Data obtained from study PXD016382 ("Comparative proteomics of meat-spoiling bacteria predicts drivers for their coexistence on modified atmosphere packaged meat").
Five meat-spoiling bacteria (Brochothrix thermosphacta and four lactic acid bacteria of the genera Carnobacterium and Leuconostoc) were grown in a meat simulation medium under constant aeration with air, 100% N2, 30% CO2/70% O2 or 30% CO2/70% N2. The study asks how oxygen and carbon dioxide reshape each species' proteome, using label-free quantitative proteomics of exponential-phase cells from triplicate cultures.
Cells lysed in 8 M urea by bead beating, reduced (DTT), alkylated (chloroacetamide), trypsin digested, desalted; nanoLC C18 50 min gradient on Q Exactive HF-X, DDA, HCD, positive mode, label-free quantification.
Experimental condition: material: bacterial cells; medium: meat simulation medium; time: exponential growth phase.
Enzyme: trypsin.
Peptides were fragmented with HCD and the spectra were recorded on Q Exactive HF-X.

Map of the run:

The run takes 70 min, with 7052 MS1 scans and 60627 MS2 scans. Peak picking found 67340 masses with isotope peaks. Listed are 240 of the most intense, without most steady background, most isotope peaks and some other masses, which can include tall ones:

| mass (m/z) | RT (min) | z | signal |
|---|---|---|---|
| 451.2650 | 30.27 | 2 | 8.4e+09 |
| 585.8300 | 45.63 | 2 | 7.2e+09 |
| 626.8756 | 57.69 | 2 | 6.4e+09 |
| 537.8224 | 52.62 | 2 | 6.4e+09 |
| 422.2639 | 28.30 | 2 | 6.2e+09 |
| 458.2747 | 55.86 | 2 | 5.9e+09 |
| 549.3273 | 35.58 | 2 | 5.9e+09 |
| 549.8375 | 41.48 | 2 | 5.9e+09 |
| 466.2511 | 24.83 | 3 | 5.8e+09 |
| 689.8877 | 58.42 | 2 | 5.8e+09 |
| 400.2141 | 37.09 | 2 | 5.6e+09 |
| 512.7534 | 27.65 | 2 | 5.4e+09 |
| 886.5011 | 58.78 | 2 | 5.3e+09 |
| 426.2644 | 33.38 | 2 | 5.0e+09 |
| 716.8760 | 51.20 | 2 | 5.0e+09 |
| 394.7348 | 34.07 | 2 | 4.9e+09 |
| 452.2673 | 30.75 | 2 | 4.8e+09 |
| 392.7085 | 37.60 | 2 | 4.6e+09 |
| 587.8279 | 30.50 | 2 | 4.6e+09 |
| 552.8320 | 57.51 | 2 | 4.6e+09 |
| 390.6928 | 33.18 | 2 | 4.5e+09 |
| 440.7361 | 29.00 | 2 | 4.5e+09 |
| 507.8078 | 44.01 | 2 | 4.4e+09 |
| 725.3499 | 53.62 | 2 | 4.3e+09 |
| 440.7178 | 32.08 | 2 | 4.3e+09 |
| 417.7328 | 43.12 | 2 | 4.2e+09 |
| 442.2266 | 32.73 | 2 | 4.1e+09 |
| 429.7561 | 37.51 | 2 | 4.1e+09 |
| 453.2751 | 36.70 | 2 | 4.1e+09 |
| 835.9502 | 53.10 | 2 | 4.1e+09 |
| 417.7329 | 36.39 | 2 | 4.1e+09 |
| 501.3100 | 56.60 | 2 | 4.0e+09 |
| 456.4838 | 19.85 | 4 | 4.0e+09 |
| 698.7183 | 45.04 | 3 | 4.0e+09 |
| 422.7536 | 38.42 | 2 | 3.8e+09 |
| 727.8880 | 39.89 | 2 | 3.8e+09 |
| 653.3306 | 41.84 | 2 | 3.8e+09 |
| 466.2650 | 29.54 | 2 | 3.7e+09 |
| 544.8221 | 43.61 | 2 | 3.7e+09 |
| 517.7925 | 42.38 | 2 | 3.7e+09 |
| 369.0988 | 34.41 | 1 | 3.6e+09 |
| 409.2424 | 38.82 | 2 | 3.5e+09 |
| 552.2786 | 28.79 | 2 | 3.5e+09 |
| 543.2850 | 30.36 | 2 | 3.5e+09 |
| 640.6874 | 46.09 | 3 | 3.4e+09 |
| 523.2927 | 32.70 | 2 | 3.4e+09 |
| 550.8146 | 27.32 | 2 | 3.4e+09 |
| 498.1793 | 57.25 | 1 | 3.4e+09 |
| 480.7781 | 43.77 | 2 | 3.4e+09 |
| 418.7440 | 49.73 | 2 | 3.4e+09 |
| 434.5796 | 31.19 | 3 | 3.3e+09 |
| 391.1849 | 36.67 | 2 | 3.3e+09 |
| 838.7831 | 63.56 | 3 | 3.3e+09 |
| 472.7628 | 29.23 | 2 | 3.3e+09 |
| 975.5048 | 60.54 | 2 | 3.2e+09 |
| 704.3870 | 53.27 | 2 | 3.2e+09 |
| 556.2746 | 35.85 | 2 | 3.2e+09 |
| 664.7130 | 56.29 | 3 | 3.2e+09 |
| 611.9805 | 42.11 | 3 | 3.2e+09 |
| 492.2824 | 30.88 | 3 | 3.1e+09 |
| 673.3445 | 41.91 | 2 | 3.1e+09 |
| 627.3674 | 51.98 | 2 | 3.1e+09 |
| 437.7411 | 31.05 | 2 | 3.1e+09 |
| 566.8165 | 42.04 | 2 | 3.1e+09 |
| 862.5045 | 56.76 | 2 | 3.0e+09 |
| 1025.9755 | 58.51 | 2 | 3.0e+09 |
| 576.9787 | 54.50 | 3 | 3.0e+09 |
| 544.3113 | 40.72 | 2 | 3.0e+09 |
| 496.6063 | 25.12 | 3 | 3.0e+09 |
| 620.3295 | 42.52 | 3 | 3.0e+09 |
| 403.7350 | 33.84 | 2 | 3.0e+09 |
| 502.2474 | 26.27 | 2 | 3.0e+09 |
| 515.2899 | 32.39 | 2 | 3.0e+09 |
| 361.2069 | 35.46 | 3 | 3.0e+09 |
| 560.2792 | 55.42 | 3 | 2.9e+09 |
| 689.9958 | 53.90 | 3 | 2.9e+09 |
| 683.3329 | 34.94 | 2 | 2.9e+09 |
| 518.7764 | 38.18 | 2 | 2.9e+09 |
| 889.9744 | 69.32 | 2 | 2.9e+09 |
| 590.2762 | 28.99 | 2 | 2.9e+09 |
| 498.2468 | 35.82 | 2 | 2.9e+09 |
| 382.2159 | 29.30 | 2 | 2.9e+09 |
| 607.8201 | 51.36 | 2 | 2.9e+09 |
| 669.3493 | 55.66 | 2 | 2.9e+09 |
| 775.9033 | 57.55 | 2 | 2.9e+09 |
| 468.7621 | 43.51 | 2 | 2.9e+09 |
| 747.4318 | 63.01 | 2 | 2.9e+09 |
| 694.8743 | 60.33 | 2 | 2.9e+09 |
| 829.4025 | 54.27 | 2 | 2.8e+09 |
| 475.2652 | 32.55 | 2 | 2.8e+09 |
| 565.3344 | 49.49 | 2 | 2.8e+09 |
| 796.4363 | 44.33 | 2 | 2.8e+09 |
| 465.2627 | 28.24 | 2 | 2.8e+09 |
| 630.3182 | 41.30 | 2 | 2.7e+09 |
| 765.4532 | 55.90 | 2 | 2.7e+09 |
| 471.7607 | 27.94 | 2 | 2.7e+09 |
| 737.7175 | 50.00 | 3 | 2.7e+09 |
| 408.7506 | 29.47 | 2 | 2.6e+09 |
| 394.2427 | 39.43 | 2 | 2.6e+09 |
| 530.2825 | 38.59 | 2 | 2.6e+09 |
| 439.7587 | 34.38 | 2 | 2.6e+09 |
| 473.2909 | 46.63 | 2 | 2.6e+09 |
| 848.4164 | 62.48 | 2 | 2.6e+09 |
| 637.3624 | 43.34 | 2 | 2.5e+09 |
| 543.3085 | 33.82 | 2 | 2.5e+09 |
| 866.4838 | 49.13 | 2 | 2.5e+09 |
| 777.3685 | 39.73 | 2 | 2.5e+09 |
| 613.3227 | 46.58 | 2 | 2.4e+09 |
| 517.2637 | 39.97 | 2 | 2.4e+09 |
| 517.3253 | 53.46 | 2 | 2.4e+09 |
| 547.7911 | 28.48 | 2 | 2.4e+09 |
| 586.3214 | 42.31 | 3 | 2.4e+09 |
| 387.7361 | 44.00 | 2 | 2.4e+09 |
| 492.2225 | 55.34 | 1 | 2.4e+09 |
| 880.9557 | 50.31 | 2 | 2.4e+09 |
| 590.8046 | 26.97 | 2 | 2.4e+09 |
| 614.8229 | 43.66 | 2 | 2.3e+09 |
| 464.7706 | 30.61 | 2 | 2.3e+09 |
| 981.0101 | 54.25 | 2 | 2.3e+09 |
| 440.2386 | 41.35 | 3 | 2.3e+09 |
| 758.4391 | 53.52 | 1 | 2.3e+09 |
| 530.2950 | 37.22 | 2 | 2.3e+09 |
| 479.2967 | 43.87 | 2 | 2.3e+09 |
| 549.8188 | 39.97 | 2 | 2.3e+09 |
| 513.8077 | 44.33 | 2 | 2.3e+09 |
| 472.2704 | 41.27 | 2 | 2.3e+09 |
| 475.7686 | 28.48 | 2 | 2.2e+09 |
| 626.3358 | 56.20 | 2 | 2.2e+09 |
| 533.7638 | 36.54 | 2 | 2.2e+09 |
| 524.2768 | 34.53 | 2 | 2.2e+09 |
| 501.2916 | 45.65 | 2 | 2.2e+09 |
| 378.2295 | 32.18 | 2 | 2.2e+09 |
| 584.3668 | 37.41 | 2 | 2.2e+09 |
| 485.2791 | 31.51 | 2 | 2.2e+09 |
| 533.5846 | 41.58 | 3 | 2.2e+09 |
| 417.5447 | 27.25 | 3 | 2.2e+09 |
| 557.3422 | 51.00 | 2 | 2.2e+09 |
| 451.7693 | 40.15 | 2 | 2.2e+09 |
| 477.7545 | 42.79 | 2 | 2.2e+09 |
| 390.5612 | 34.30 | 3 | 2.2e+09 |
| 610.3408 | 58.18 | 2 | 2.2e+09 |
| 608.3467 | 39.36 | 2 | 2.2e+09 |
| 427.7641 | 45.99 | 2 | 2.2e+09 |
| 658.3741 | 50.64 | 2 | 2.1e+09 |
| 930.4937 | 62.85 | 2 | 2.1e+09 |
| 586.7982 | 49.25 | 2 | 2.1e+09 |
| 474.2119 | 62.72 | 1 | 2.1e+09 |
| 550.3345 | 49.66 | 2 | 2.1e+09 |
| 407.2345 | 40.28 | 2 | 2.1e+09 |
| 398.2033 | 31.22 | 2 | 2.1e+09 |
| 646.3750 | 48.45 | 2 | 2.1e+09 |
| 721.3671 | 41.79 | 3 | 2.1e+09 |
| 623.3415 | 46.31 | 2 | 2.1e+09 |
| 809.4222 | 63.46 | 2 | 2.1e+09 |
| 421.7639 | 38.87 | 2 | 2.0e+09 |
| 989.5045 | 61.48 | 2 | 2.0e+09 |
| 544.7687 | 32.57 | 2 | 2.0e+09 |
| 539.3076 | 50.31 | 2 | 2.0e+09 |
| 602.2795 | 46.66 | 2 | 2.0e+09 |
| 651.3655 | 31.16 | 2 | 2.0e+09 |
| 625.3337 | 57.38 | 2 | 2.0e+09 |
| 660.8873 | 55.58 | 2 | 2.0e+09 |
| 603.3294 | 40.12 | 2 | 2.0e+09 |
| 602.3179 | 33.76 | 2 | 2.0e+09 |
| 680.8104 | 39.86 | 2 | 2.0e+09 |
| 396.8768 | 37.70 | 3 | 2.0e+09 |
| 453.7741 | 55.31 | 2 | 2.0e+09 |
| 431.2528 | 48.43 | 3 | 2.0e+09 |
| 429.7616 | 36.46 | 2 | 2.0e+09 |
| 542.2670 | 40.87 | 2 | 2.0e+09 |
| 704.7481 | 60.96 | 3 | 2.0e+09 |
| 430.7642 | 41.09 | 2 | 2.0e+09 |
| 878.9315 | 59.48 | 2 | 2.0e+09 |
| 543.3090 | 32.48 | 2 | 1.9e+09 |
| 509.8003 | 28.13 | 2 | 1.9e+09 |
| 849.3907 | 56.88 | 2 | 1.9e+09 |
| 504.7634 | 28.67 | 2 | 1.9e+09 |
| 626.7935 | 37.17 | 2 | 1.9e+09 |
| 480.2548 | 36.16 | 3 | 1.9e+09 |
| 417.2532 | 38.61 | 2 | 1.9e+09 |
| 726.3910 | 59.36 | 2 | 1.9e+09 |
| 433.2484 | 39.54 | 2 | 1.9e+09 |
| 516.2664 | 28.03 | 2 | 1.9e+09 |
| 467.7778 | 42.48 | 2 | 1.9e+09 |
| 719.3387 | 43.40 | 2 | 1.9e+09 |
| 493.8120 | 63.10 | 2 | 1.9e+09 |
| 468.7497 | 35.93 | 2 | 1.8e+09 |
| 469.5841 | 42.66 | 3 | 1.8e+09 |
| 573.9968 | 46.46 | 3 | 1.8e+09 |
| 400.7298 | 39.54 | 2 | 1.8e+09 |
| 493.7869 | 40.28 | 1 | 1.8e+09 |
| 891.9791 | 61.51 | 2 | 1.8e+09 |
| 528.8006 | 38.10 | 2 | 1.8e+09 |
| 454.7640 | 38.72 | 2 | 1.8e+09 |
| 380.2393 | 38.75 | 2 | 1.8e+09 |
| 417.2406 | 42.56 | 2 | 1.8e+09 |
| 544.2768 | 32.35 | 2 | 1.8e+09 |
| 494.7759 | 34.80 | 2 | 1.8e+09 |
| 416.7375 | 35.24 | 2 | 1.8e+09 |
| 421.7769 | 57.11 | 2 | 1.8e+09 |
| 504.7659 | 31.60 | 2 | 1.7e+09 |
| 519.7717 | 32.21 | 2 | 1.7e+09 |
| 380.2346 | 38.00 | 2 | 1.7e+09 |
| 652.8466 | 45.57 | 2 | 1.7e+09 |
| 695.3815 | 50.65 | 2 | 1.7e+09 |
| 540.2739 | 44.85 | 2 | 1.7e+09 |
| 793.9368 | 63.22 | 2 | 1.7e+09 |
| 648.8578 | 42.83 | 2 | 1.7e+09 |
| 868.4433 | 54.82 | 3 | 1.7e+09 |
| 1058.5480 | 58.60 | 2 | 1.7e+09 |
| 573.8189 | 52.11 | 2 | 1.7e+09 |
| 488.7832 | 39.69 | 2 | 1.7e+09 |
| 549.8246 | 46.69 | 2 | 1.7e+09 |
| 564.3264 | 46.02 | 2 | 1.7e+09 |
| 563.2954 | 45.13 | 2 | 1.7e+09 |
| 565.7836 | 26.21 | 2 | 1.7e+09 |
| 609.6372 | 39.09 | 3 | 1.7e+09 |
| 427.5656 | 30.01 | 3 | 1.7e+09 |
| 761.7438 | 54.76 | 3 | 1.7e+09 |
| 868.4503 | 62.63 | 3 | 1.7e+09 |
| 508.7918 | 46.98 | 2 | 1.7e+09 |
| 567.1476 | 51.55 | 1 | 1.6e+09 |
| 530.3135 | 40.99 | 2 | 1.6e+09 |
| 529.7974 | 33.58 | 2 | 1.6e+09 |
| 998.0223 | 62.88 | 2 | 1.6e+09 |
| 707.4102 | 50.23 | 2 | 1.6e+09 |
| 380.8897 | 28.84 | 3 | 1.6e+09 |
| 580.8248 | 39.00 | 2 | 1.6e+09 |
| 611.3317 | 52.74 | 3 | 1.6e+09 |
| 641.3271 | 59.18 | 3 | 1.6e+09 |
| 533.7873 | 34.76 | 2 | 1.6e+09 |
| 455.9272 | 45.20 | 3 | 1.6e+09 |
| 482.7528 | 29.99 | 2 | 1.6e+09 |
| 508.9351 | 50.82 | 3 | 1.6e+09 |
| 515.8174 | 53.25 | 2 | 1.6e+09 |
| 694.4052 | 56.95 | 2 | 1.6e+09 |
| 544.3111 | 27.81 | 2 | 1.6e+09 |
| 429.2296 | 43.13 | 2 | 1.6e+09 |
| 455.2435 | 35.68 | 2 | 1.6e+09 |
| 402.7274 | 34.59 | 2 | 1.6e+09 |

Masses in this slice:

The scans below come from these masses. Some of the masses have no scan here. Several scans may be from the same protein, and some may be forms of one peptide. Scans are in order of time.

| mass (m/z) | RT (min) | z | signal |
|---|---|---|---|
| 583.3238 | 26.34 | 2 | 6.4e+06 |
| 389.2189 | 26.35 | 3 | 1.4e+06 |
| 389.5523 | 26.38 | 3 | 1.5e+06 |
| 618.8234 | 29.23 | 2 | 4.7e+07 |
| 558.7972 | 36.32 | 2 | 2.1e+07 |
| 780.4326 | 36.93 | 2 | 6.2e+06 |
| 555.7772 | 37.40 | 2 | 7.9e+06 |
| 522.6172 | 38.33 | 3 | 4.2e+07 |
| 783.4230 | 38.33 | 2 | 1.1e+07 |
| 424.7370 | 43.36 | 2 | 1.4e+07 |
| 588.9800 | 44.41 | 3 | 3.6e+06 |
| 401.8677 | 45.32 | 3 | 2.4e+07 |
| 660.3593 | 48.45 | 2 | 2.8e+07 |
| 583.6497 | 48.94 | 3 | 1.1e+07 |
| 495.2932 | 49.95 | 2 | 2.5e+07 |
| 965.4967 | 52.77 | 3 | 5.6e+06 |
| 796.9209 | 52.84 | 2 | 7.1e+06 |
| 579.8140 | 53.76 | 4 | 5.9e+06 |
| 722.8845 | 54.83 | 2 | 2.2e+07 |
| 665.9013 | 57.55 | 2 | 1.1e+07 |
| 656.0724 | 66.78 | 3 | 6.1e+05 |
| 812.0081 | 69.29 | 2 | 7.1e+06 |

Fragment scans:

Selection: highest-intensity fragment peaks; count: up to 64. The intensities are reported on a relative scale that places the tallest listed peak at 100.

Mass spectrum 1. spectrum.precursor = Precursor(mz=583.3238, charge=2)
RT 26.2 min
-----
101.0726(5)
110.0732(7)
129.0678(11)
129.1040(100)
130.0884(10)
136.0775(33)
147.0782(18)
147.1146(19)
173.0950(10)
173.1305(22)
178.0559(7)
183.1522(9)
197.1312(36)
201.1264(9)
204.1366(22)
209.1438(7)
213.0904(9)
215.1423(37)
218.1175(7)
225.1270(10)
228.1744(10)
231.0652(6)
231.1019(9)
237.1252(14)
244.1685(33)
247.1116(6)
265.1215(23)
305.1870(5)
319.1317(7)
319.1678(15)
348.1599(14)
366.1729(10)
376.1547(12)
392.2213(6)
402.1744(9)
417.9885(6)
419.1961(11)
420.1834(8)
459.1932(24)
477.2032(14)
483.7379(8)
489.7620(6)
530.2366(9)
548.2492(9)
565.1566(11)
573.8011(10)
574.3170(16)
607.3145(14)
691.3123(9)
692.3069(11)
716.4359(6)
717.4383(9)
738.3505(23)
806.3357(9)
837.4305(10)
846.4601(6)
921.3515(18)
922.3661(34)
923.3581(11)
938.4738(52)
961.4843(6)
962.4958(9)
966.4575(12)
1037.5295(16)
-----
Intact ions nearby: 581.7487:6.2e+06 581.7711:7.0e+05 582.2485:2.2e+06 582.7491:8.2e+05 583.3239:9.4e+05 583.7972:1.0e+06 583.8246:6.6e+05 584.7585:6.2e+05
Peak annotations: y1+ 147.1146; y2+ 204.1366; y3+ 305.1870; y4+ 392.2213; y7+ 607.3145; y8+ 738.3505; y9+ 837.4305; y10+ 938.4738; y11+ 1037.5295; b2+ 228.1744; b10+ 962.4958; y1-H2O+ 129.1040; y1-NH3+ 130.0884; precursor-H2O++ 574.3170
ID: KVTVMGSASTGK
Confidence in the match: 99%
Protein: Nicotinamide-nucleotide adenylyltransferase (C122C_1921, A0A9Q3XV31)

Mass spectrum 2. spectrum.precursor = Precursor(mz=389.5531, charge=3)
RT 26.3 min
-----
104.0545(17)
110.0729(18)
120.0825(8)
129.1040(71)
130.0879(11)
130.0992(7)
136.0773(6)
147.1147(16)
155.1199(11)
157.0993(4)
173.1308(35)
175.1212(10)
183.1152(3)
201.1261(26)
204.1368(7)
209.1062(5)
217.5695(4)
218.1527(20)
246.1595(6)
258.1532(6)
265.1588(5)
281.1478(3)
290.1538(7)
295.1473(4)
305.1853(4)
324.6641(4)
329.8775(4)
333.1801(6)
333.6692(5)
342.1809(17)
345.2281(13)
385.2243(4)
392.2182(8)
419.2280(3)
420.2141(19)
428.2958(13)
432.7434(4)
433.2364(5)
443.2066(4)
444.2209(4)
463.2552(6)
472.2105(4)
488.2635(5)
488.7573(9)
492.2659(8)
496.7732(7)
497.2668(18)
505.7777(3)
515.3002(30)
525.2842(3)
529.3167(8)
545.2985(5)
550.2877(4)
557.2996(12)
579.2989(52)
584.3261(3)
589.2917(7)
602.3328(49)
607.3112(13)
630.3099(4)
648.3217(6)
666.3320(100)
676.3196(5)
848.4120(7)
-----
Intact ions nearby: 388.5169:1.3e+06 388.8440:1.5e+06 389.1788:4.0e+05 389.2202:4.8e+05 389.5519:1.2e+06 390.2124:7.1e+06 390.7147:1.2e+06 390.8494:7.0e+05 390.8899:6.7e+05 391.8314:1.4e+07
Peak annotations: y1+ 147.1147; y2+ 204.1368; y3+ 305.1853; y4+ 392.2182; y5+ 463.2552; y6+ 550.2877; y7+ 607.3112; b4+ 428.2958; y1-H2O+ 129.1040; y1-NH3+ 130.0879; Imm-M 104.0545
ID: KVTVMGSASTGK isolated at M+1
Confidence in the match: 90%
Protein: Nicotinamide-nucleotide adenylyltransferase (C122C_1921, A0A9Q3XV31)

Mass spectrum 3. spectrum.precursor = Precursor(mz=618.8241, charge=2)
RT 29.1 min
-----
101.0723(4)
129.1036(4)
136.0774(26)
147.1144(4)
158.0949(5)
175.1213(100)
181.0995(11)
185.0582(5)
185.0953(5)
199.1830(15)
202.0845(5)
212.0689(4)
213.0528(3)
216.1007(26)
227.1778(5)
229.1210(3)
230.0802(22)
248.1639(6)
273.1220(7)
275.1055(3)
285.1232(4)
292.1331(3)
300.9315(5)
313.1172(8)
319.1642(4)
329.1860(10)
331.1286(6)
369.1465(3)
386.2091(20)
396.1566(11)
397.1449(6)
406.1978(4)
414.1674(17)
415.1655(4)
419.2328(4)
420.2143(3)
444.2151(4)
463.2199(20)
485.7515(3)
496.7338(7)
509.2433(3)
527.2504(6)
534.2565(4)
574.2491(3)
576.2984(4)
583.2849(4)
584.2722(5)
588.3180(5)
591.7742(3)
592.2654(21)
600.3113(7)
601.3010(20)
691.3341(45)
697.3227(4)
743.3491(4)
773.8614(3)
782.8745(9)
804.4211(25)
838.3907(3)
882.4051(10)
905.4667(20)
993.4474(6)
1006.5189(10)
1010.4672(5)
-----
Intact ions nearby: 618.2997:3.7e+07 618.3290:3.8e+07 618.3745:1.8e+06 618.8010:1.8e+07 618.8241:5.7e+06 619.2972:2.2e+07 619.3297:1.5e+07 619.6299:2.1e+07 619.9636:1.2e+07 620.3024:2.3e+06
Peak annotations: y1+ 147.1144; y4+ 419.2328; y5+ 534.2565; y6+ 697.3227; y8+ 882.4051; y9+ 1010.4672; b2+ 227.1778; y1-H2O+ 129.1036; y9-NH3+ 993.4474; y9-H2O++ 496.7338; a2+ 199.1830; Imm-Q 101.0723; Imm-Y 136.0774
ID: LIQGQYDANSK
Confidence in the match: 90%
Protein: Nicotinamide-nucleotide adenylyltransferase (C122C_1921, A0A9Q3XV31)
Probable co-eluting peptide: DNTTIVEGSGDK (2+, m/z 618.30): b2+ 230.0802; y3+ 319.1642; b3+ 331.1286; y4+ 406.1978; y5+ 463.2199; y6+ 592.2654; y7+ 691.3341; y8+ 804.4211; y9+ 905.4667; y10+ 1006.5189

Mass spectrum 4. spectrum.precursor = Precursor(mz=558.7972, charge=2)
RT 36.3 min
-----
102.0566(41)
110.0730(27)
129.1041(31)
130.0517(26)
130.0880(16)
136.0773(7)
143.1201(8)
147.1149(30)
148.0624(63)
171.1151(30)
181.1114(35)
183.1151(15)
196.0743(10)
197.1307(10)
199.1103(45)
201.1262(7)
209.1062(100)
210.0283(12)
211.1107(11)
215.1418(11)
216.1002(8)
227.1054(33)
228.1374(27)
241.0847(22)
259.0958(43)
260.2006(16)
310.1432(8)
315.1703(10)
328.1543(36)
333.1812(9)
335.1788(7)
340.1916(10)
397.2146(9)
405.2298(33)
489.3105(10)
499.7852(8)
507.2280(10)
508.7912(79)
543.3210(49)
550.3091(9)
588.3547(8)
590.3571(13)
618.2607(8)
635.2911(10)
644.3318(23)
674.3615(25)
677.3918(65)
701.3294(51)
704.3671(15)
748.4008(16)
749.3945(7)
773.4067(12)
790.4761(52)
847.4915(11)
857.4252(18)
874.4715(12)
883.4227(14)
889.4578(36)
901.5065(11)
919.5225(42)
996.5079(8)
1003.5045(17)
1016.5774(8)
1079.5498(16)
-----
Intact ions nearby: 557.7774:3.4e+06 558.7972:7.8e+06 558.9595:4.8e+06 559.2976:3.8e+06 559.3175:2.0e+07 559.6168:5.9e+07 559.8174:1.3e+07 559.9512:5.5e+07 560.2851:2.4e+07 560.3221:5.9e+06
Peak annotations: y1+ 147.1149; y3+ 333.1812; y5+ 543.3210; y6+ 674.3615; y8+ 889.4578; y9+ 1003.5045; b2+ 228.1374; b3+ 315.1703; y1-H2O+ 129.1041; y1-NH3+ 130.0880; b2-NH3+ 211.1107
ID: INSQMPLADK
Confidence in the match: 99%
Protein: Dephospho-CoA kinase (coaE, A0AB35FXK6)
Probable co-eluting peptide: TPEISTTQIK (2+, m/z 559.32): b2+ 199.1103; y2+ 260.2006; b3+ 328.1543; y4+ 489.3105; y5+ 590.3571; y6+ 677.3918; y7+ 790.4761; y8+ 919.5225; y9+ 1016.5774

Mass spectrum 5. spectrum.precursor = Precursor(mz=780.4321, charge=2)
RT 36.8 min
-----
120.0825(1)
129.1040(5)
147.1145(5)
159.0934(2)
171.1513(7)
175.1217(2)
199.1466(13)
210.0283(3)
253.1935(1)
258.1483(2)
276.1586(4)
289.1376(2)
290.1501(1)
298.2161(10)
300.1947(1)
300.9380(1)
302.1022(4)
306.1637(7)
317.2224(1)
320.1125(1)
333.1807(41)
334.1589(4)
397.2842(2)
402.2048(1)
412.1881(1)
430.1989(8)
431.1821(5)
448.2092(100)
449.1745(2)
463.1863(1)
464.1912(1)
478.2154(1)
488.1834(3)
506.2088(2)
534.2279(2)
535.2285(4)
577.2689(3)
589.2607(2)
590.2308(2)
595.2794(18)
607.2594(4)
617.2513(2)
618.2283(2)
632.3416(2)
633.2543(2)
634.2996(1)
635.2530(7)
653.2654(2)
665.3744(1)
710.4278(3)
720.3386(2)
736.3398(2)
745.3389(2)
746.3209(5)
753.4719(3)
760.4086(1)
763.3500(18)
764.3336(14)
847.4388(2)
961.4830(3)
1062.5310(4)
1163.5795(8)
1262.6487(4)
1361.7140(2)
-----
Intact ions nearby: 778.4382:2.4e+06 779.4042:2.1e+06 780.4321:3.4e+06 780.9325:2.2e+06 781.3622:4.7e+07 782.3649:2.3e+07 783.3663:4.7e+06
Peak annotations: y1+ 175.1217; y2+ 290.1501; y5+ 632.3416; y6+ 760.4086; y7+ 847.4388; y8+ 961.4830; y9+ 1062.5310; y10+ 1163.5795; y11+ 1262.6487; y12+ 1361.7140; b2+ 199.1466; b3+ 298.2161; b4+ 397.2842; a2+ 171.1513
ID: VVVVTTNSQTQIDR
Confidence in the match: 99%
Protein: Dephospho-CoA kinase (coaE, A0AB35FXK6)

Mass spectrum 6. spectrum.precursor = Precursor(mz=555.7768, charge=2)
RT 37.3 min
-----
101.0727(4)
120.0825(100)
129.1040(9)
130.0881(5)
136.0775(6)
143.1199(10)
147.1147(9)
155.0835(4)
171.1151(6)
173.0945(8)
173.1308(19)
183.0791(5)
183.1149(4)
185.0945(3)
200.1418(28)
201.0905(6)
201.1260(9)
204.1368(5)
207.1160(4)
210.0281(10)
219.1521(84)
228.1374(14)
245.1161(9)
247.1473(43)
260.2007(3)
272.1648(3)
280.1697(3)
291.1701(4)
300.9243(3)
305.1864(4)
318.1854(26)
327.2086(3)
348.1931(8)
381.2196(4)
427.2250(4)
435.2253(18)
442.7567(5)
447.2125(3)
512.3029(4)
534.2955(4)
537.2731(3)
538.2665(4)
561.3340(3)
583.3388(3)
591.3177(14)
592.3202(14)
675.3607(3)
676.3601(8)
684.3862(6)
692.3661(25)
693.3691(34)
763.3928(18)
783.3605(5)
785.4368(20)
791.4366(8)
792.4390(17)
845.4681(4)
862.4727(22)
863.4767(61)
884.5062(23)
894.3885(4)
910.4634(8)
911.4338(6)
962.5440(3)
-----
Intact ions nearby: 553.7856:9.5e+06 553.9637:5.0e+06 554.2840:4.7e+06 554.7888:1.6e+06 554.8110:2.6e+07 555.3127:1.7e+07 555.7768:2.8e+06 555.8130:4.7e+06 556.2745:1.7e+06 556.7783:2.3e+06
Peak annotations: y1+ 147.1147; y2+ 260.2007; y5+ 561.3340; y6+ 676.3601; y7+ 763.3928; y8+ 910.4634; b2+ 201.0905; y1-H2O+ 129.1040; y1-NH3+ 130.0881; y5-H2O++ 272.1648; b2-H2O+ 183.0791; a2+ 173.0945; Imm-F 120.0825
ID: EAFSDETAIK
Confidence in the match: 99%
Protein: Nicotinamide-nucleotide adenylyltransferase (C122C_1921, A0A9Q3XV31)
Probable co-eluting peptide: FVAVTGVSGSGK (2+, m/z 554.81): y2+ 204.1368; b2+ 247.1473; y3+ 291.1701; b3+ 318.1854; y4+ 348.1931; y5+ 435.2253; y6+ 534.2955; y7+ 591.3177; y8+ 692.3661; y9+ 791.4366; y10+ 862.4727

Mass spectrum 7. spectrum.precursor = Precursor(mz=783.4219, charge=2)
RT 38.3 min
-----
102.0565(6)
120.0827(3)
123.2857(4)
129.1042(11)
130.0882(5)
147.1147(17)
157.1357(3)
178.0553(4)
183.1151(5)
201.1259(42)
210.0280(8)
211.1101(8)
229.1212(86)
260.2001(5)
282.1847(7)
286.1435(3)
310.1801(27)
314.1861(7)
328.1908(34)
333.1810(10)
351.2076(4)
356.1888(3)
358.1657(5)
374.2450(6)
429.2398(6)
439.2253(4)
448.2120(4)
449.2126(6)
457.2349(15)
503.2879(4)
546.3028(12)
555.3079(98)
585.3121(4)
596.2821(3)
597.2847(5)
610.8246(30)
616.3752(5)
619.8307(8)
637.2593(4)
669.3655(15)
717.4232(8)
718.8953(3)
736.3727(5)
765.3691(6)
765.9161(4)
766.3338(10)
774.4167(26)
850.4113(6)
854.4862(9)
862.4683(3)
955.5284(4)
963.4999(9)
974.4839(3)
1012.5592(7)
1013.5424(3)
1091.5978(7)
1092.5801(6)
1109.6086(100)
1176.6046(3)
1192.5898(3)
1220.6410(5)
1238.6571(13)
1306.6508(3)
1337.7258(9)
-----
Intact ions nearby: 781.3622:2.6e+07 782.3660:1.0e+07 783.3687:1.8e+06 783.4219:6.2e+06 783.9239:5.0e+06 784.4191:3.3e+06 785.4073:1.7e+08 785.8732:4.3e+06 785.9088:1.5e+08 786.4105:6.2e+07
Peak annotations: y1+ 147.1147; y2+ 260.2001; y3+ 374.2450; y4+ 503.2879; y5+ 616.3752; y6+ 717.4232; y7+ 854.4862; y8+ 955.5284; y9+ 1012.5592; y10+ 1109.6086; y10++ 555.3079; y11+ 1238.6571; y11++ 619.8307; y12+ 1337.7258; y12++ 669.3655; y13++ 718.8953; b2+ 229.1212; b3+ 328.1908; b4+ 457.2349; b11+ 1192.5898; b12+ 1306.6508; y1-H2O+ 129.1042; y1-NH3+ 130.0882; y10-H2O+ 1091.5978; y10-NH3+ 1092.5801; y10-H2O++ 546.3028; y11-H2O+ 1220.6410; y11-H2O++ 610.8246; b2-H2O+ 211.1101; b3-H2O+ 310.1801; b4-H2O+ 439.2253; a1+ 102.0565; a2+ 201.1259; a4+ 429.2398; precursor-H2O++ 774.4167
ID: EVVEPGTHTLENIK
Confidence in the match: 99%
Protein: Dephospho-CoA kinase (coaE, A0AB35FXK6)

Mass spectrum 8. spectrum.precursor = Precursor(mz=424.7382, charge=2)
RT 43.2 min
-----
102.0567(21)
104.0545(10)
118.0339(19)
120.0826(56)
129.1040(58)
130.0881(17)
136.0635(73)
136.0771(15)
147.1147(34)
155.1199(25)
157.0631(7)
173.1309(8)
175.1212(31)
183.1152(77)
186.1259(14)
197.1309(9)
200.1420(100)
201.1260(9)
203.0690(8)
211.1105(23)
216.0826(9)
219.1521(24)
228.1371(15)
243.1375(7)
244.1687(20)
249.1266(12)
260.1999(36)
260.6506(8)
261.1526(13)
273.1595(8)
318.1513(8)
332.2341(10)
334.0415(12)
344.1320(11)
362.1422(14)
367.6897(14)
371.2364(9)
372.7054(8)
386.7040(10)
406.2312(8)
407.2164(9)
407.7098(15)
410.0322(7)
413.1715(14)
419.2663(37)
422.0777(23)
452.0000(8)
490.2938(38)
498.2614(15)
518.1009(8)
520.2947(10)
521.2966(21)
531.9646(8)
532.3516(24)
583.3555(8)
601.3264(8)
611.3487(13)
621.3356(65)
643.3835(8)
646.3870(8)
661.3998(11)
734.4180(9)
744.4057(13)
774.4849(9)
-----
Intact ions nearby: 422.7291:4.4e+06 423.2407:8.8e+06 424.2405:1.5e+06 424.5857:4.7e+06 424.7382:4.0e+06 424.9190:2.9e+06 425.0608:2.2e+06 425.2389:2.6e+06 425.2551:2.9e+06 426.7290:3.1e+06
Peak annotations: y1+ 147.1147; y2+ 260.1999; y4+ 490.2938; y5+ 621.3356; y6+ 734.4180; b2+ 228.1371; y1-H2O+ 129.1040; y1-NH3+ 130.0881; y3-H2O+ 371.2364; b2-NH3+ 211.1105; a2+ 200.1420; internal-MTE-H2O 344.1320; internal-MTE 362.1422; Imm-E 102.0567; Imm-M 104.0545
ID: NLMTELK
Confidence in the match: 99%
Protein: Dephospho-CoA kinase (coaE, A0AB35FXK6)

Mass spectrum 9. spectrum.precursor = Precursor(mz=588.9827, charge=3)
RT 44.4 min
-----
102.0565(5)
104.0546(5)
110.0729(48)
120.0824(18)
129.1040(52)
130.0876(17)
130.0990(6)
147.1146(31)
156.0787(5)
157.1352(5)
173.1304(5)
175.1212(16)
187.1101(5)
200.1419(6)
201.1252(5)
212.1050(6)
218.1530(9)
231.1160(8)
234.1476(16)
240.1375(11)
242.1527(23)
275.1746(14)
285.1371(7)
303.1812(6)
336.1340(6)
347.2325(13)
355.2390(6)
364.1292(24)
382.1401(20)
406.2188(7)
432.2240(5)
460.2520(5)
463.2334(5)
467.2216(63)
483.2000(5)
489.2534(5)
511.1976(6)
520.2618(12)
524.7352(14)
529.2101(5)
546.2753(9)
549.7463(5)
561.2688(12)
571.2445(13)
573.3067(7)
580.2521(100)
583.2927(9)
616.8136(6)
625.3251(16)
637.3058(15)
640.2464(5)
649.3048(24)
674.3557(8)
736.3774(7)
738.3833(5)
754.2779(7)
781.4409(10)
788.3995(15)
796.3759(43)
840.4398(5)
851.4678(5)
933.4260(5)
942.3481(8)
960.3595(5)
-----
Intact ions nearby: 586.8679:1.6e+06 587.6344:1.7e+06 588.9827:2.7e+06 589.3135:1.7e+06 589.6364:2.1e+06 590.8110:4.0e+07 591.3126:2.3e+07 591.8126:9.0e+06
Peak annotations: y1+ 175.1212; y5+ 637.3058; y6+ 736.3774; b7+ 781.4409; y5-CH4SO+ 573.3067; Imm-M 104.0546; Imm-F 120.0824
ID: RLPQTGQFTVSLM(+15.99)DR
Confidence in the match: 90%
Protein: Nicotinamide-nucleotide adenylyltransferase (C122C_1921, A0A9Q3XV31)

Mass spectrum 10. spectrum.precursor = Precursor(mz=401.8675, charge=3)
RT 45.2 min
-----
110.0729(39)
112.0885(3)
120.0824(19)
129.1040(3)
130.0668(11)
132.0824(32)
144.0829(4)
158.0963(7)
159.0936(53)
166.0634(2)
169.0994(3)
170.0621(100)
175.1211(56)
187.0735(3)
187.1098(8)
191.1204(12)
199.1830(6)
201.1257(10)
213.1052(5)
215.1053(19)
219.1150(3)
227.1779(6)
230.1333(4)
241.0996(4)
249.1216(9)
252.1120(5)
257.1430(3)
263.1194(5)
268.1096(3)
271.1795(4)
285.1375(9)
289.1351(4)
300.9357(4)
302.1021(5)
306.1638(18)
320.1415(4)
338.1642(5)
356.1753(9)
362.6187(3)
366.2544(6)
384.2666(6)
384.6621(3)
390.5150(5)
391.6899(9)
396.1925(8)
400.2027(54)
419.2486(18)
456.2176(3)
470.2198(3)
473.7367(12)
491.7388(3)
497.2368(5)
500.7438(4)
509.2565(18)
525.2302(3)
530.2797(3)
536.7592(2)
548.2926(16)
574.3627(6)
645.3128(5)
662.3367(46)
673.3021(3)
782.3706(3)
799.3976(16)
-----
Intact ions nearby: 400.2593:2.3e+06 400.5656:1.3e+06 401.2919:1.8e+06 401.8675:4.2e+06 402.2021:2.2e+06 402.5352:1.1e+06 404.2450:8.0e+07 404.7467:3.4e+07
Peak annotations: y1+ 175.1211; y2+ 306.1638; y3+ 419.2486; y4+ 548.2926; y5+ 662.3367; y6+ 799.3976; y6++ 400.2027; y7++ 473.7367; y8++ 509.2565; y1-NH3+ 158.0963; y2-NH3+ 289.1351; y4-H2O+ 530.2797; y5-NH3+ 645.3128; y6-NH3+ 782.3706; y6-NH3++ 391.6899; y8-NH3++ 500.7438; b5-NH3++ 320.1415; b6-NH3++ 384.6621; a2+ 230.1333; precursor-NH3+++ 396.1925; internal-AF-CO 191.1204; internal-AF 219.1150; internal-HN 252.1120; internal-FH-CO 257.1430; internal-FH 285.1375; internal-AFH 356.1753; internal-AFHN 470.2198; Imm-H 110.0729; Imm-R-NH3 112.0885; Imm-F 120.0824; Imm-W 159.0936
ID: WAFHNELMR
Confidence in the match: 99%
Protein: Nicotinamide-nucleotide adenylyltransferase (C122C_1921, A0A9Q3XV31)

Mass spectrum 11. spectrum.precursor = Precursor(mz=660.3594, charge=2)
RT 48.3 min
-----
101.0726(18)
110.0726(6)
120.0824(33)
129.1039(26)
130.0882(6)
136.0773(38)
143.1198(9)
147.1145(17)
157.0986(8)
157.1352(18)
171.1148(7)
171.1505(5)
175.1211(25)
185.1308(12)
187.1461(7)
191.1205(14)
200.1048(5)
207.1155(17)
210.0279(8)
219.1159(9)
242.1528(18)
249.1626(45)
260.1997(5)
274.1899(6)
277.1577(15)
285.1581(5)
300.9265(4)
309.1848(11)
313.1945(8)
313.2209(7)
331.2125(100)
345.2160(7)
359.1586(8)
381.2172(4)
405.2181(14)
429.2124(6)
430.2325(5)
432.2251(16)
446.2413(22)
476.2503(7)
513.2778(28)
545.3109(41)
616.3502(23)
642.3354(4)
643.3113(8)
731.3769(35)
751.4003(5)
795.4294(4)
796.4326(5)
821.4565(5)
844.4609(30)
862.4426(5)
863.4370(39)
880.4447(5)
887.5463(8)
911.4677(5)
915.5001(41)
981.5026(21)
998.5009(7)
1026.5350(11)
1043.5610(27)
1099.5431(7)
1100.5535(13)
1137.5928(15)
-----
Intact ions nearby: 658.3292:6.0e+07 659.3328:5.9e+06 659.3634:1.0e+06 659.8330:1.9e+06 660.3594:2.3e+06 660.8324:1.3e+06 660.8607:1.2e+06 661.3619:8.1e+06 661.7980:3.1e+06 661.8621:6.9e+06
Peak annotations: y1+ 175.1211; y3+ 432.2251; y4+ 545.3109; y5+ 616.3502; y6+ 731.3769; y7+ 844.4609; y8+ 915.5001; y9+ 1043.5610; b2+ 277.1577; b3+ 405.2181; y9-NH3+ 1026.5350; y9-H2O++ 513.2778; a2+ 249.1626; Imm-Q 101.0726; Imm-Y 136.0773
ID: YLQALDAIQER
Confidence in the match: 99%
Protein: Nicotinamide-nucleotide adenylyltransferase (C122C_1921, A0A9Q3XV31)

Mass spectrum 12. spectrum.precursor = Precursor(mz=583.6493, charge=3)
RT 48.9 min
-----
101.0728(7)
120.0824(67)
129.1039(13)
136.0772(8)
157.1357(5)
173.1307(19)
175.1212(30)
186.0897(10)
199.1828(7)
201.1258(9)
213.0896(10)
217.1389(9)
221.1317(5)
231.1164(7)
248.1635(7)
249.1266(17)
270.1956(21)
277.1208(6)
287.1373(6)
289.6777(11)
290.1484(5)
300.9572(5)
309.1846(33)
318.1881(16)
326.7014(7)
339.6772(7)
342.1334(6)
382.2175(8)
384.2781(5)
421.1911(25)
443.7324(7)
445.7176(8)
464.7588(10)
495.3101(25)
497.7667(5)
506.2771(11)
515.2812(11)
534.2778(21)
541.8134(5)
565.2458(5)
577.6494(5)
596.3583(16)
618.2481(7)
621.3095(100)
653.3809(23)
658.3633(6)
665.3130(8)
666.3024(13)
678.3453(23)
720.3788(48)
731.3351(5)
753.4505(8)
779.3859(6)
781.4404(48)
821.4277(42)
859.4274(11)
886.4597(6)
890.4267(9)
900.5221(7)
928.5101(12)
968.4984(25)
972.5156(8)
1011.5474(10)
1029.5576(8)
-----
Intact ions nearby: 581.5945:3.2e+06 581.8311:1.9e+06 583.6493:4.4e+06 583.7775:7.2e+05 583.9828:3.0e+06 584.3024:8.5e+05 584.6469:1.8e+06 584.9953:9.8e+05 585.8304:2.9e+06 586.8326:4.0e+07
Relative to scan 9, the neutral mass is about 16.00 Da lighter. Recurring here: that scan's b7+ and y1+. Moved by the same mass: that scan's y5+ to 621.3095, y6+ to 720.3788.
Peak annotations: y1+ 175.1212; y2+ 290.1484; y3+ 421.1911; y4+ 534.2778; y5+ 621.3095; y6+ 720.3788; y7+ 821.4277; y8+ 968.4984; b2+ 270.1956; b4+ 495.3101; b5+ 596.3583; b6+ 653.3809; b7+ 781.4404; b8+ 928.5101; b8++ 464.7588; b9+ 1029.5576; b9++ 515.2812; b5-H2O++ 289.6777; b6-H2O++ 318.1881; b7-H2O++ 382.2175; b9-H2O+ 1011.5474; b9-H2O++ 506.2771; a7+ 753.4505; precursor-H2O+++ 577.6494; internal-TV-CO 173.1307; internal-GQ 186.0897; internal-TV 201.1258; internal-FT-CO 221.1317; internal-FT-H2O 231.1164; internal-FT 249.1266; internal-QTG 287.1373; Imm-Q 101.0728; Imm-F 120.0824
ID: RLPQTGQFTVSLMDR
Confidence in the match: 99%
Protein: Nicotinamide-nucleotide adenylyltransferase (C122C_1921, A0A9Q3XV31)

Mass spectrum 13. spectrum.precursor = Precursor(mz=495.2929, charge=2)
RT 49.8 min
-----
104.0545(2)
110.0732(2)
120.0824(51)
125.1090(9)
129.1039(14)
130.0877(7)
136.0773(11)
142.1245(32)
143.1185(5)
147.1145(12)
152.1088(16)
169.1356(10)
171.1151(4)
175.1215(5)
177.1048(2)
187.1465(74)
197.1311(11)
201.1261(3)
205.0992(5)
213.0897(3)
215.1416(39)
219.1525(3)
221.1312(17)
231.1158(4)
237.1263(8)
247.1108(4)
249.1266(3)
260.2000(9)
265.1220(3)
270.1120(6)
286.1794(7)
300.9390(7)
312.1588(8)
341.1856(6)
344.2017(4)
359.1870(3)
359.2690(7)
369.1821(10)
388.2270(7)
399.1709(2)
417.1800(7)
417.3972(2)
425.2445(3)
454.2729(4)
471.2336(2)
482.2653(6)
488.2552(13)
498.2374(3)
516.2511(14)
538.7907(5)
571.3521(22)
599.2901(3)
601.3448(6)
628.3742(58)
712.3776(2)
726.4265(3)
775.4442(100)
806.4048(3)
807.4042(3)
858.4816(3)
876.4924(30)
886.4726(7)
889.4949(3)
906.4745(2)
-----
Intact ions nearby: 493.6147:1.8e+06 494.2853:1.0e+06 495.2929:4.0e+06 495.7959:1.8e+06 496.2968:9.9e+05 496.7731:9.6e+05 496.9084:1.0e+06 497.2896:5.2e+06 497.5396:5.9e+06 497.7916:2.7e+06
Peak annotations: y1+ 147.1145; y2+ 260.2000; y3+ 359.2690; y5+ 571.3521; y5++ 286.1794; y6+ 628.3742; y7+ 775.4442; y7++ 388.2270; y8+ 876.4924; b2+ 215.1416; y1-H2O+ 129.1039; y1-NH3+ 130.0877; y8-H2O+ 858.4816; b2-H2O+ 197.1311; b3-H2O+ 344.2017; b7-H2O+ 712.3776; a2+ 187.1465; internal-FG-CO 177.1048; internal-FG 205.0992; internal-PD 213.0897; internal-TF-CO 221.1312; internal-TF-H2O 231.1158; internal-TF 249.1266; internal-GPD 270.1120; internal-PDV 312.1588; internal-GPDV 369.1821; internal-FGPD 417.1800; internal-PDVI 425.2445; Imm-F 120.0824
ID: LTFGPDVIK
Confidence in the match: 99%
Protein: Dephospho-CoA kinase (coaE, A0AB35FXK6)

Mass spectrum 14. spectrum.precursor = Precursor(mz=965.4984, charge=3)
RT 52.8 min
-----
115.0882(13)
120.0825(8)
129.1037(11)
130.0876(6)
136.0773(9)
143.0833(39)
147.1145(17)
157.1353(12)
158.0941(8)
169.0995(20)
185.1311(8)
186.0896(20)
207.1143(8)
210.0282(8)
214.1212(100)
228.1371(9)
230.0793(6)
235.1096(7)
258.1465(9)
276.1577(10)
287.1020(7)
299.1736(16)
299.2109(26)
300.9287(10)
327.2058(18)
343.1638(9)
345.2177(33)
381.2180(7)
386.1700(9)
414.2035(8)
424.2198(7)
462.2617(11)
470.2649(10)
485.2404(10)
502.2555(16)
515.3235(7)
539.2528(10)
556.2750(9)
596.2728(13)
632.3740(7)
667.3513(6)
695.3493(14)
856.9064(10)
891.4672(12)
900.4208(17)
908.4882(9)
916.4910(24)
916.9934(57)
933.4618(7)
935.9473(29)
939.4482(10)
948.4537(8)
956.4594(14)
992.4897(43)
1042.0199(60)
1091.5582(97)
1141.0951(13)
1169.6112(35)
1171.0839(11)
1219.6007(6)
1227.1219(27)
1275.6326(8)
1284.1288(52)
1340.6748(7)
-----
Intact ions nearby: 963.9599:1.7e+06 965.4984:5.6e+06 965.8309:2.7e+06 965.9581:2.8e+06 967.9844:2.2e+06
Peak annotations: y1+ 147.1145; y2+ 276.1577; y4+ 462.2617; y6+ 632.3740; y8+ 891.4672; y11+ 1219.6007; y16++ 856.9064; y17++ 900.4208; y18++ 935.9473; y19++ 992.4897; y20++ 1042.0199; y21++ 1091.5582; y22++ 1141.0951; y23++ 1169.6112; y24++ 1227.1219; y25++ 1284.1288; y26++ 1340.6748; b2+ 143.0833; b3+ 214.1212; b4+ 327.2058; b6+ 556.2750; y1-H2O+ 129.1037; y1-NH3+ 130.0876; y2-H2O+ 258.1465; y25-NH3++ 1275.6326; b5-NH3+ 424.2198; b6-NH3+ 539.2528; b7-NH3+ 596.2728; b8-NH3+ 695.3493; a2+ 115.0882; a4+ 299.2109; internal-AL-CO 157.1353; internal-AL 185.1311; internal-LN 228.1371; internal-ND 230.0793; internal-NDG 287.1020; internal-ALN 299.1736; internal-LND 343.1638; internal-NDGV 386.1700; internal-ALND 414.2035; Imm-Y 136.0773
ID: AAALNDGVVVIASGYTGDRGDQMGLSVEK isolated at M+1
Confidence in the match: 99%
Protein: Nicotinamide-nucleotide adenylyltransferase (C122C_1921, A0A9Q3XV31)

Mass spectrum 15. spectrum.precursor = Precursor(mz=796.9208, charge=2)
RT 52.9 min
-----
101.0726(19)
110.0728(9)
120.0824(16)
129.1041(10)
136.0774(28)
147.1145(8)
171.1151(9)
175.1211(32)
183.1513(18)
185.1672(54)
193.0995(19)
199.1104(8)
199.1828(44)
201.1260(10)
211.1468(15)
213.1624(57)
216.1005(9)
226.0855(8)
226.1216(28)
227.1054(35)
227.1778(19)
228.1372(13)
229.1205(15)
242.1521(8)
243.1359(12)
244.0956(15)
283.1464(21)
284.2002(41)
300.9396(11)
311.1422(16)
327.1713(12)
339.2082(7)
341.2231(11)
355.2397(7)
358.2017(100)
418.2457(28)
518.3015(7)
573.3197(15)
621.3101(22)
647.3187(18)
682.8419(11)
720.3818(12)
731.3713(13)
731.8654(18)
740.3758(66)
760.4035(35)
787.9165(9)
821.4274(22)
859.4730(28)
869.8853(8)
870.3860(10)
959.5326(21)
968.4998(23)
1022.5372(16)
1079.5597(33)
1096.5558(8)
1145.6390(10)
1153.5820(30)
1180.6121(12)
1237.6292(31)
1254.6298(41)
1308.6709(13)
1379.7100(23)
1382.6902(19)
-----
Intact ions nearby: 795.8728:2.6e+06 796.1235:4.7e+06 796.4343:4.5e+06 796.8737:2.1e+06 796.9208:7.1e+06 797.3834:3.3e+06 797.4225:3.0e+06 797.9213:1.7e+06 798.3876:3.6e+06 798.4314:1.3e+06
Relative to scan 12, this peptide measures about 156.10 Da lighter. Recurring here: scan 12's y1+, y5+, y6+, y7+ and y8+. Moved by the same mass: that scan's b4+ to 339.2082 (b3+ here).
Peak annotations: y1+ 175.1211; y5+ 621.3101; y6+ 720.3818; y7+ 821.4274; y8+ 968.4998; y9+ 1096.5558; y10+ 1153.5820; y11+ 1254.6298; y12+ 1382.6902; y13++ 740.3758; b2+ 211.1468; b3+ 339.2082; y12-H2O++ 682.8419; y13-H2O++ 731.3713; y13-NH3++ 731.8654; a2+ 183.1513; precursor-H2O++ 787.9165; internal-PQT 327.1713; Imm-Q 101.0726; Imm-F 120.0824
ID: LPQTGQFTVSLMDR
Confidence in the match: 99%
Protein: Nicotinamide-nucleotide adenylyltransferase (C122C_1921, A0A9Q3XV31)

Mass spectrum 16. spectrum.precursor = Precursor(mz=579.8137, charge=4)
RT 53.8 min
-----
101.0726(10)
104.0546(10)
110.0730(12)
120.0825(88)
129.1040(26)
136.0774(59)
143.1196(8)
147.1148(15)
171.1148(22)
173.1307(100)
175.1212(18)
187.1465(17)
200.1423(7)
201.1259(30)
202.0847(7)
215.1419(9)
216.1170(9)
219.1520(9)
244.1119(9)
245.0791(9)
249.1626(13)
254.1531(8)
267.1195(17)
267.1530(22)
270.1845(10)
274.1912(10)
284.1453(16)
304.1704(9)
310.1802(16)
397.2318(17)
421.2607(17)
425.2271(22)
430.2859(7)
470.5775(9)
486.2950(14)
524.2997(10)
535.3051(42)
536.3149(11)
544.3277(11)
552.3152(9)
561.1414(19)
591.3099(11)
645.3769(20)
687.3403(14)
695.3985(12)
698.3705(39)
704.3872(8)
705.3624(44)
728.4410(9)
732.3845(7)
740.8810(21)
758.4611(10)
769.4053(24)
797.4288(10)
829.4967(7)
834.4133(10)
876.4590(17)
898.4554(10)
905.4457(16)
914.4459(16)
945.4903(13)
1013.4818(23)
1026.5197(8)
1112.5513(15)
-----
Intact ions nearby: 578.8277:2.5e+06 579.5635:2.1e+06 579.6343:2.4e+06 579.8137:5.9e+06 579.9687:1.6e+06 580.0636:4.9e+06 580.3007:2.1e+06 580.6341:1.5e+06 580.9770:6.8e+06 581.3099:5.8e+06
Peak annotations: y1+ 147.1148; y2+ 310.1802; y4+ 552.3152; y8+ 945.4903; y10++ 591.3099; y12++ 705.3624; y12+++ 470.5775; y13++ 740.8810; y14++ 797.4288; y16++ 876.4590; b2+ 171.1148; b3+ 270.1845; y1-H2O+ 129.1040; b7-H2O+ 704.3872; a2+ 143.1196; internal-GVF 304.1704; Imm-Q 101.0726; Imm-M 104.0546; Imm-H 110.0730; Imm-F 120.0825; Imm-Y 136.0774
ID: IGVFFGTLAPMHVGHQAEIYK isolated at M+1
Confidence in the match: 99%
Protein: Nicotinamide-nucleotide adenylyltransferase (C122C_1921, A0A9Q3XV31)

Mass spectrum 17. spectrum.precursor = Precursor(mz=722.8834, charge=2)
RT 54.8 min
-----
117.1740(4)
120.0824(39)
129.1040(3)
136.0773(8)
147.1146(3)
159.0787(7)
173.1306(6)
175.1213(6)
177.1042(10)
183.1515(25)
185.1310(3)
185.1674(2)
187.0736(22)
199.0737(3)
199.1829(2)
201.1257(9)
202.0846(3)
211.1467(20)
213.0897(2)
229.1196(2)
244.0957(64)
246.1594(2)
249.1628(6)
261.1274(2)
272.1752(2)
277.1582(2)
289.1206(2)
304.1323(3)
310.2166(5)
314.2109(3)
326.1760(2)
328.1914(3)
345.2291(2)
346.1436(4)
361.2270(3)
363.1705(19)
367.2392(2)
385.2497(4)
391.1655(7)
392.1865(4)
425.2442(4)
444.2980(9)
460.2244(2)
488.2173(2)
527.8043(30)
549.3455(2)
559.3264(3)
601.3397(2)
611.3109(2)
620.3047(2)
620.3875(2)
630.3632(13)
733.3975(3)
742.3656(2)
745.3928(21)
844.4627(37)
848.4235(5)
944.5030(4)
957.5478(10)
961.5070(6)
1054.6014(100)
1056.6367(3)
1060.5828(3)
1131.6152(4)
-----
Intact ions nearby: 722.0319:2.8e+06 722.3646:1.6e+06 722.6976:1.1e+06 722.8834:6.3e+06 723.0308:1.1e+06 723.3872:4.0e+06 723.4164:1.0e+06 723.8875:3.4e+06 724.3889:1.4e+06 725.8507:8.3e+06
Peak annotations: y1+ 175.1213; y2+ 246.1594; y3+ 345.2291; y4+ 444.2980; y5+ 559.3264; y6+ 630.3632; y7+ 745.3928; y8+ 844.4627; y9+ 957.5478; y10+ 1054.6014; y10++ 527.8043; y11++ 601.3397; b2+ 187.0736; b3+ 244.0957; b4+ 391.1655; b5+ 488.2173; a2+ 159.0787; a4+ 363.1705; a5+ 460.2244; internal-PI-CO 183.1515; internal-PI 211.1467; internal-PIV 310.2166; internal-IVD 328.1914; internal-PIVD 425.2442; internal-PIVDAD 611.3109; Imm-F 120.0824
ID: DAGFPIVDADVVAR
Confidence in the match: 99%
Protein: Dephospho-CoA kinase (coaE, A0AB35FXK6)

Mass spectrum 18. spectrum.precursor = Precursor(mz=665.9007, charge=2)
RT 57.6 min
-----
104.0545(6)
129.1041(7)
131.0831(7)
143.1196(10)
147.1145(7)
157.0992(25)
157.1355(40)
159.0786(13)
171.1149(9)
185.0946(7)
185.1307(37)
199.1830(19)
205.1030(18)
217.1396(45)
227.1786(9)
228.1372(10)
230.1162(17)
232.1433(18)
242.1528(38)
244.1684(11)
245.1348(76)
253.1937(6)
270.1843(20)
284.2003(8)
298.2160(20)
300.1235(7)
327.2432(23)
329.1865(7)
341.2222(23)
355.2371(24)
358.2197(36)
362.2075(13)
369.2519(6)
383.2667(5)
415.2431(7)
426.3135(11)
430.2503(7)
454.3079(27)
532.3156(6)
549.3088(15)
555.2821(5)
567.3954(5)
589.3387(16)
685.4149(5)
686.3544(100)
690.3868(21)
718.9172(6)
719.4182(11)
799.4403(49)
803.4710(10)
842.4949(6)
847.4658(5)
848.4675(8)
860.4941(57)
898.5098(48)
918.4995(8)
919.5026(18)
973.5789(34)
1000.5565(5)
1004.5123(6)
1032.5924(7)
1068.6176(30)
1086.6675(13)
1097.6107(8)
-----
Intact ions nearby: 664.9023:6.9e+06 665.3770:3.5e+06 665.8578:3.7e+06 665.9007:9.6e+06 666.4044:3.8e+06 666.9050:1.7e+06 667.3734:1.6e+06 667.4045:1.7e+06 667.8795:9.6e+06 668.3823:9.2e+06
Peak annotations: y1+ 147.1145; y4+ 362.2075; y6+ 532.3156; y7+ 589.3387; y8+ 690.3868; y9+ 803.4710; y10+ 860.4941; y11+ 973.5789; y12+ 1086.6675; b2+ 245.1348; b3+ 358.2197; y1-H2O+ 129.1041; a2+ 217.1396; internal-GGI 228.1372; internal-IIG 284.2003; internal-GLTG 329.1865; Imm-M 104.0545
ID: MLIIGLTGGIGTGK
Confidence in the match: 99%
Protein: Dephospho-CoA kinase (coaE, A0AB35FXK6)

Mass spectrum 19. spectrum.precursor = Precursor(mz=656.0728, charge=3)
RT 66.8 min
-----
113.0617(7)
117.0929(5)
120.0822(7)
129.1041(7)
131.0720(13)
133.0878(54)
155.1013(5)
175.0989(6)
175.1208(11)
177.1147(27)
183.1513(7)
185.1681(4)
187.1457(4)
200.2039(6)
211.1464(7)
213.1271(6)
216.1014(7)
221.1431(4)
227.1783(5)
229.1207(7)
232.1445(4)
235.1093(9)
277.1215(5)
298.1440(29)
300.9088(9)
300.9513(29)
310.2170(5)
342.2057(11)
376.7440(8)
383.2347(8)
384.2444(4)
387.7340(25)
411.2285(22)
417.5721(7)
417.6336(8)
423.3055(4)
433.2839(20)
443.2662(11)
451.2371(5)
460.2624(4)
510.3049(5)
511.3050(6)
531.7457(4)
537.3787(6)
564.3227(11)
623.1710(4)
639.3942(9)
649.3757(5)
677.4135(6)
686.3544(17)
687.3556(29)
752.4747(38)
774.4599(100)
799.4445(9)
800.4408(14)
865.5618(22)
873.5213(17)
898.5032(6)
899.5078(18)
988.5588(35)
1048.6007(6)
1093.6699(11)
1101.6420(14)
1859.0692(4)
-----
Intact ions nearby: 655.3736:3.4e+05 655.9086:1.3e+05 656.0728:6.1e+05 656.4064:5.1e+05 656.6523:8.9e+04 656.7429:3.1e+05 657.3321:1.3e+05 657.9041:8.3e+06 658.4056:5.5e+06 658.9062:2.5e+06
Peak annotations: y1+ 175.1208; y3+ 451.2371; y4+ 564.3227; y5+ 677.4135; y6+ 774.4599; y6++ 387.7340; y7+ 873.5213; y8+ 988.5588; y9+ 1101.6420; b2+ 216.1014; b4+ 443.2662; b6+ 639.3942; b7+ 752.4747; b7++ 376.7440; b8+ 865.5618; b8++ 433.2839; b10+ 1093.6699; internal-PL-CO 183.1513; internal-PL 211.1464; internal-LI 227.1783; internal-ID 229.1207; internal-FE 277.1215; internal-PVL 310.2170; internal-IID 342.2057; Imm-F 120.0822
ID: SQKVPVLIIDVPLLFER
Confidence in the match: 99%
Protein: Dephospho-CoA kinase (coaE, A0AB35FXK6)

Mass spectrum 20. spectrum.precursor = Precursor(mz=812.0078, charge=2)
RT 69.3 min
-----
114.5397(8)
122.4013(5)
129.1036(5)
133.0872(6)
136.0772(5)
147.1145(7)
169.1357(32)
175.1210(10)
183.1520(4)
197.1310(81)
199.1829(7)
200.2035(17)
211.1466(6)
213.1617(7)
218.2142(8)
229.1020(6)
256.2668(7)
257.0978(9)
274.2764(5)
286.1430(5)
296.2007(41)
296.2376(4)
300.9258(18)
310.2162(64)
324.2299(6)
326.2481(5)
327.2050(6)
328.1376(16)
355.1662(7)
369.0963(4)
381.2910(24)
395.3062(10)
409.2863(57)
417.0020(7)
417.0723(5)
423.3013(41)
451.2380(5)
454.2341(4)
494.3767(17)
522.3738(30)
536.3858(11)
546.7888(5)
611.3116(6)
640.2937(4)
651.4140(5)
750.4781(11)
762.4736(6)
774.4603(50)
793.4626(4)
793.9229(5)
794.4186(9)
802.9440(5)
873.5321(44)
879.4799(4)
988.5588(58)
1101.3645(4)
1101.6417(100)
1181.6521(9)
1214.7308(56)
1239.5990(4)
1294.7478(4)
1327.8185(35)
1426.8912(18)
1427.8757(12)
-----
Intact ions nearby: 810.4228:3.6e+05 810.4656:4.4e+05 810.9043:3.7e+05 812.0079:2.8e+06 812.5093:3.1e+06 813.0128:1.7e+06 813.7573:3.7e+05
Against scan 19, the neutral mass is about 343.20 Da lighter. Shared peaks include scan 19's y1+, y3+, y6+, y7+, y8+ and y9+. Moved by the same mass: that scan's b6+ to 296.2007 (b3+ here), b7+ to 409.2863 (b4+ here), b8+ to 522.3738 (b5+ here), b10+ to 750.4781 (b7+ here).
Peak annotations: y1+ 175.1210; y3+ 451.2380; y6+ 774.4603; y7+ 873.5321; y8+ 988.5588; y9+ 1101.6417; y10+ 1214.7308; y11+ 1327.8185; y12+ 1426.8912; y13++ 762.4736; b2+ 197.1310; b3+ 296.2007; b4+ 409.2863; b5+ 522.3738; b7+ 750.4781; a2+ 169.1357; a4+ 381.2910; a5+ 494.3767; internal-PL-CO 183.1520; internal-PL 211.1466; internal-VL 213.1617; internal-PVL 310.2162; internal-PLL 324.2299; internal-VLI 326.2481; internal-PVLI 423.3013; internal-PVLII 536.3858; internal-PVLIID 651.4140
ID: VPVLIIDVPLLFER
Confidence in the match: 99%
Protein: Dephospho-CoA kinase (coaE, A0AB35FXK6)

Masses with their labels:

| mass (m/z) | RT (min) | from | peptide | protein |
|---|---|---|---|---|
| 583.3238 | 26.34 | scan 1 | KVTVMGSASTGK | Nicotinamide-nucleotide adenylyltransferase (A0A9Q3XV31) |
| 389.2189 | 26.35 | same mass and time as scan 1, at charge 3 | KVTVMGSASTGK | Nicotinamide-nucleotide adenylyltransferase (A0A9Q3XV31) |
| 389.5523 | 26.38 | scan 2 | KVTVMGSASTGK isolated at M+1 | Nicotinamide-nucleotide adenylyltransferase (A0A9Q3XV31) |
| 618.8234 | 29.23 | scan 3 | LIQGQYDANSK | Nicotinamide-nucleotide adenylyltransferase (A0A9Q3XV31) |
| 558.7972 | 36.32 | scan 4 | INSQMPLADK | coaE |
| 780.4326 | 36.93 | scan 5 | VVVVTTNSQTQIDR | coaE |
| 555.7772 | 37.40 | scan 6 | EAFSDETAIK | Nicotinamide-nucleotide adenylyltransferase (A0A9Q3XV31) |
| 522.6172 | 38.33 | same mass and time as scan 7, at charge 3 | EVVEPGTHTLENIK | coaE |
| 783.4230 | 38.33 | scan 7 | EVVEPGTHTLENIK | coaE |
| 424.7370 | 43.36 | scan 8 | NLMTELK | coaE |
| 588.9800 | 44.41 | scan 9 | RLPQTGQFTVSLM(+15.99)DR | Nicotinamide-nucleotide adenylyltransferase (A0A9Q3XV31) |
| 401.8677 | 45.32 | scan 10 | WAFHNELMR | Nicotinamide-nucleotide adenylyltransferase (A0A9Q3XV31) |
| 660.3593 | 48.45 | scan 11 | YLQALDAIQER | Nicotinamide-nucleotide adenylyltransferase (A0A9Q3XV31) |
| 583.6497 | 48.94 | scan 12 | RLPQTGQFTVSLMDR | Nicotinamide-nucleotide adenylyltransferase (A0A9Q3XV31) |
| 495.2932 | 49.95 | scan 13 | LTFGPDVIK | coaE |
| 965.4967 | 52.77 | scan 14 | AAALNDGVVVIASGYTGDRGDQMGLSVEK isolated at M+1 | Nicotinamide-nucleotide adenylyltransferase (A0A9Q3XV31) |
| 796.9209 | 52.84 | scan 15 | LPQTGQFTVSLMDR | Nicotinamide-nucleotide adenylyltransferase (A0A9Q3XV31) |
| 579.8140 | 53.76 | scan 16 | IGVFFGTLAPMHVGHQAEIYK isolated at M+1 | Nicotinamide-nucleotide adenylyltransferase (A0A9Q3XV31) |
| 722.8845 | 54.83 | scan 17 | DAGFPIVDADVVAR | coaE |
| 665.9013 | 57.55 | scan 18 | MLIIGLTGGIGTGK | coaE |
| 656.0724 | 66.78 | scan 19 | SQKVPVLIIDVPLLFER | coaE |
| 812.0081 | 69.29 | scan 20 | VPVLIIDVPLLFER | coaE |

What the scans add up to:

- Scans 1, 2, 3, 6, 9, 10, 11, 12, 14, 15 and 16: 9 peptides of Nicotinamide-nucleotide adenylyltransferase (C122C_1921, A0A9Q3XV31). These scans cover residues 18-67, 74-83, 137-151, 183-194, 236-246, 324-332 and 362-372 of its 380 residues.
- Scans 4, 5, 7, 8, 13, 17, 18, 19 and 20: 9 peptides of Dephospho-CoA kinase (coaE, A0AB35FXK6). These scans cover residues 1-14, 23-59, 103-119, 130-143, 159-168 and 191-197 of its 206 residues.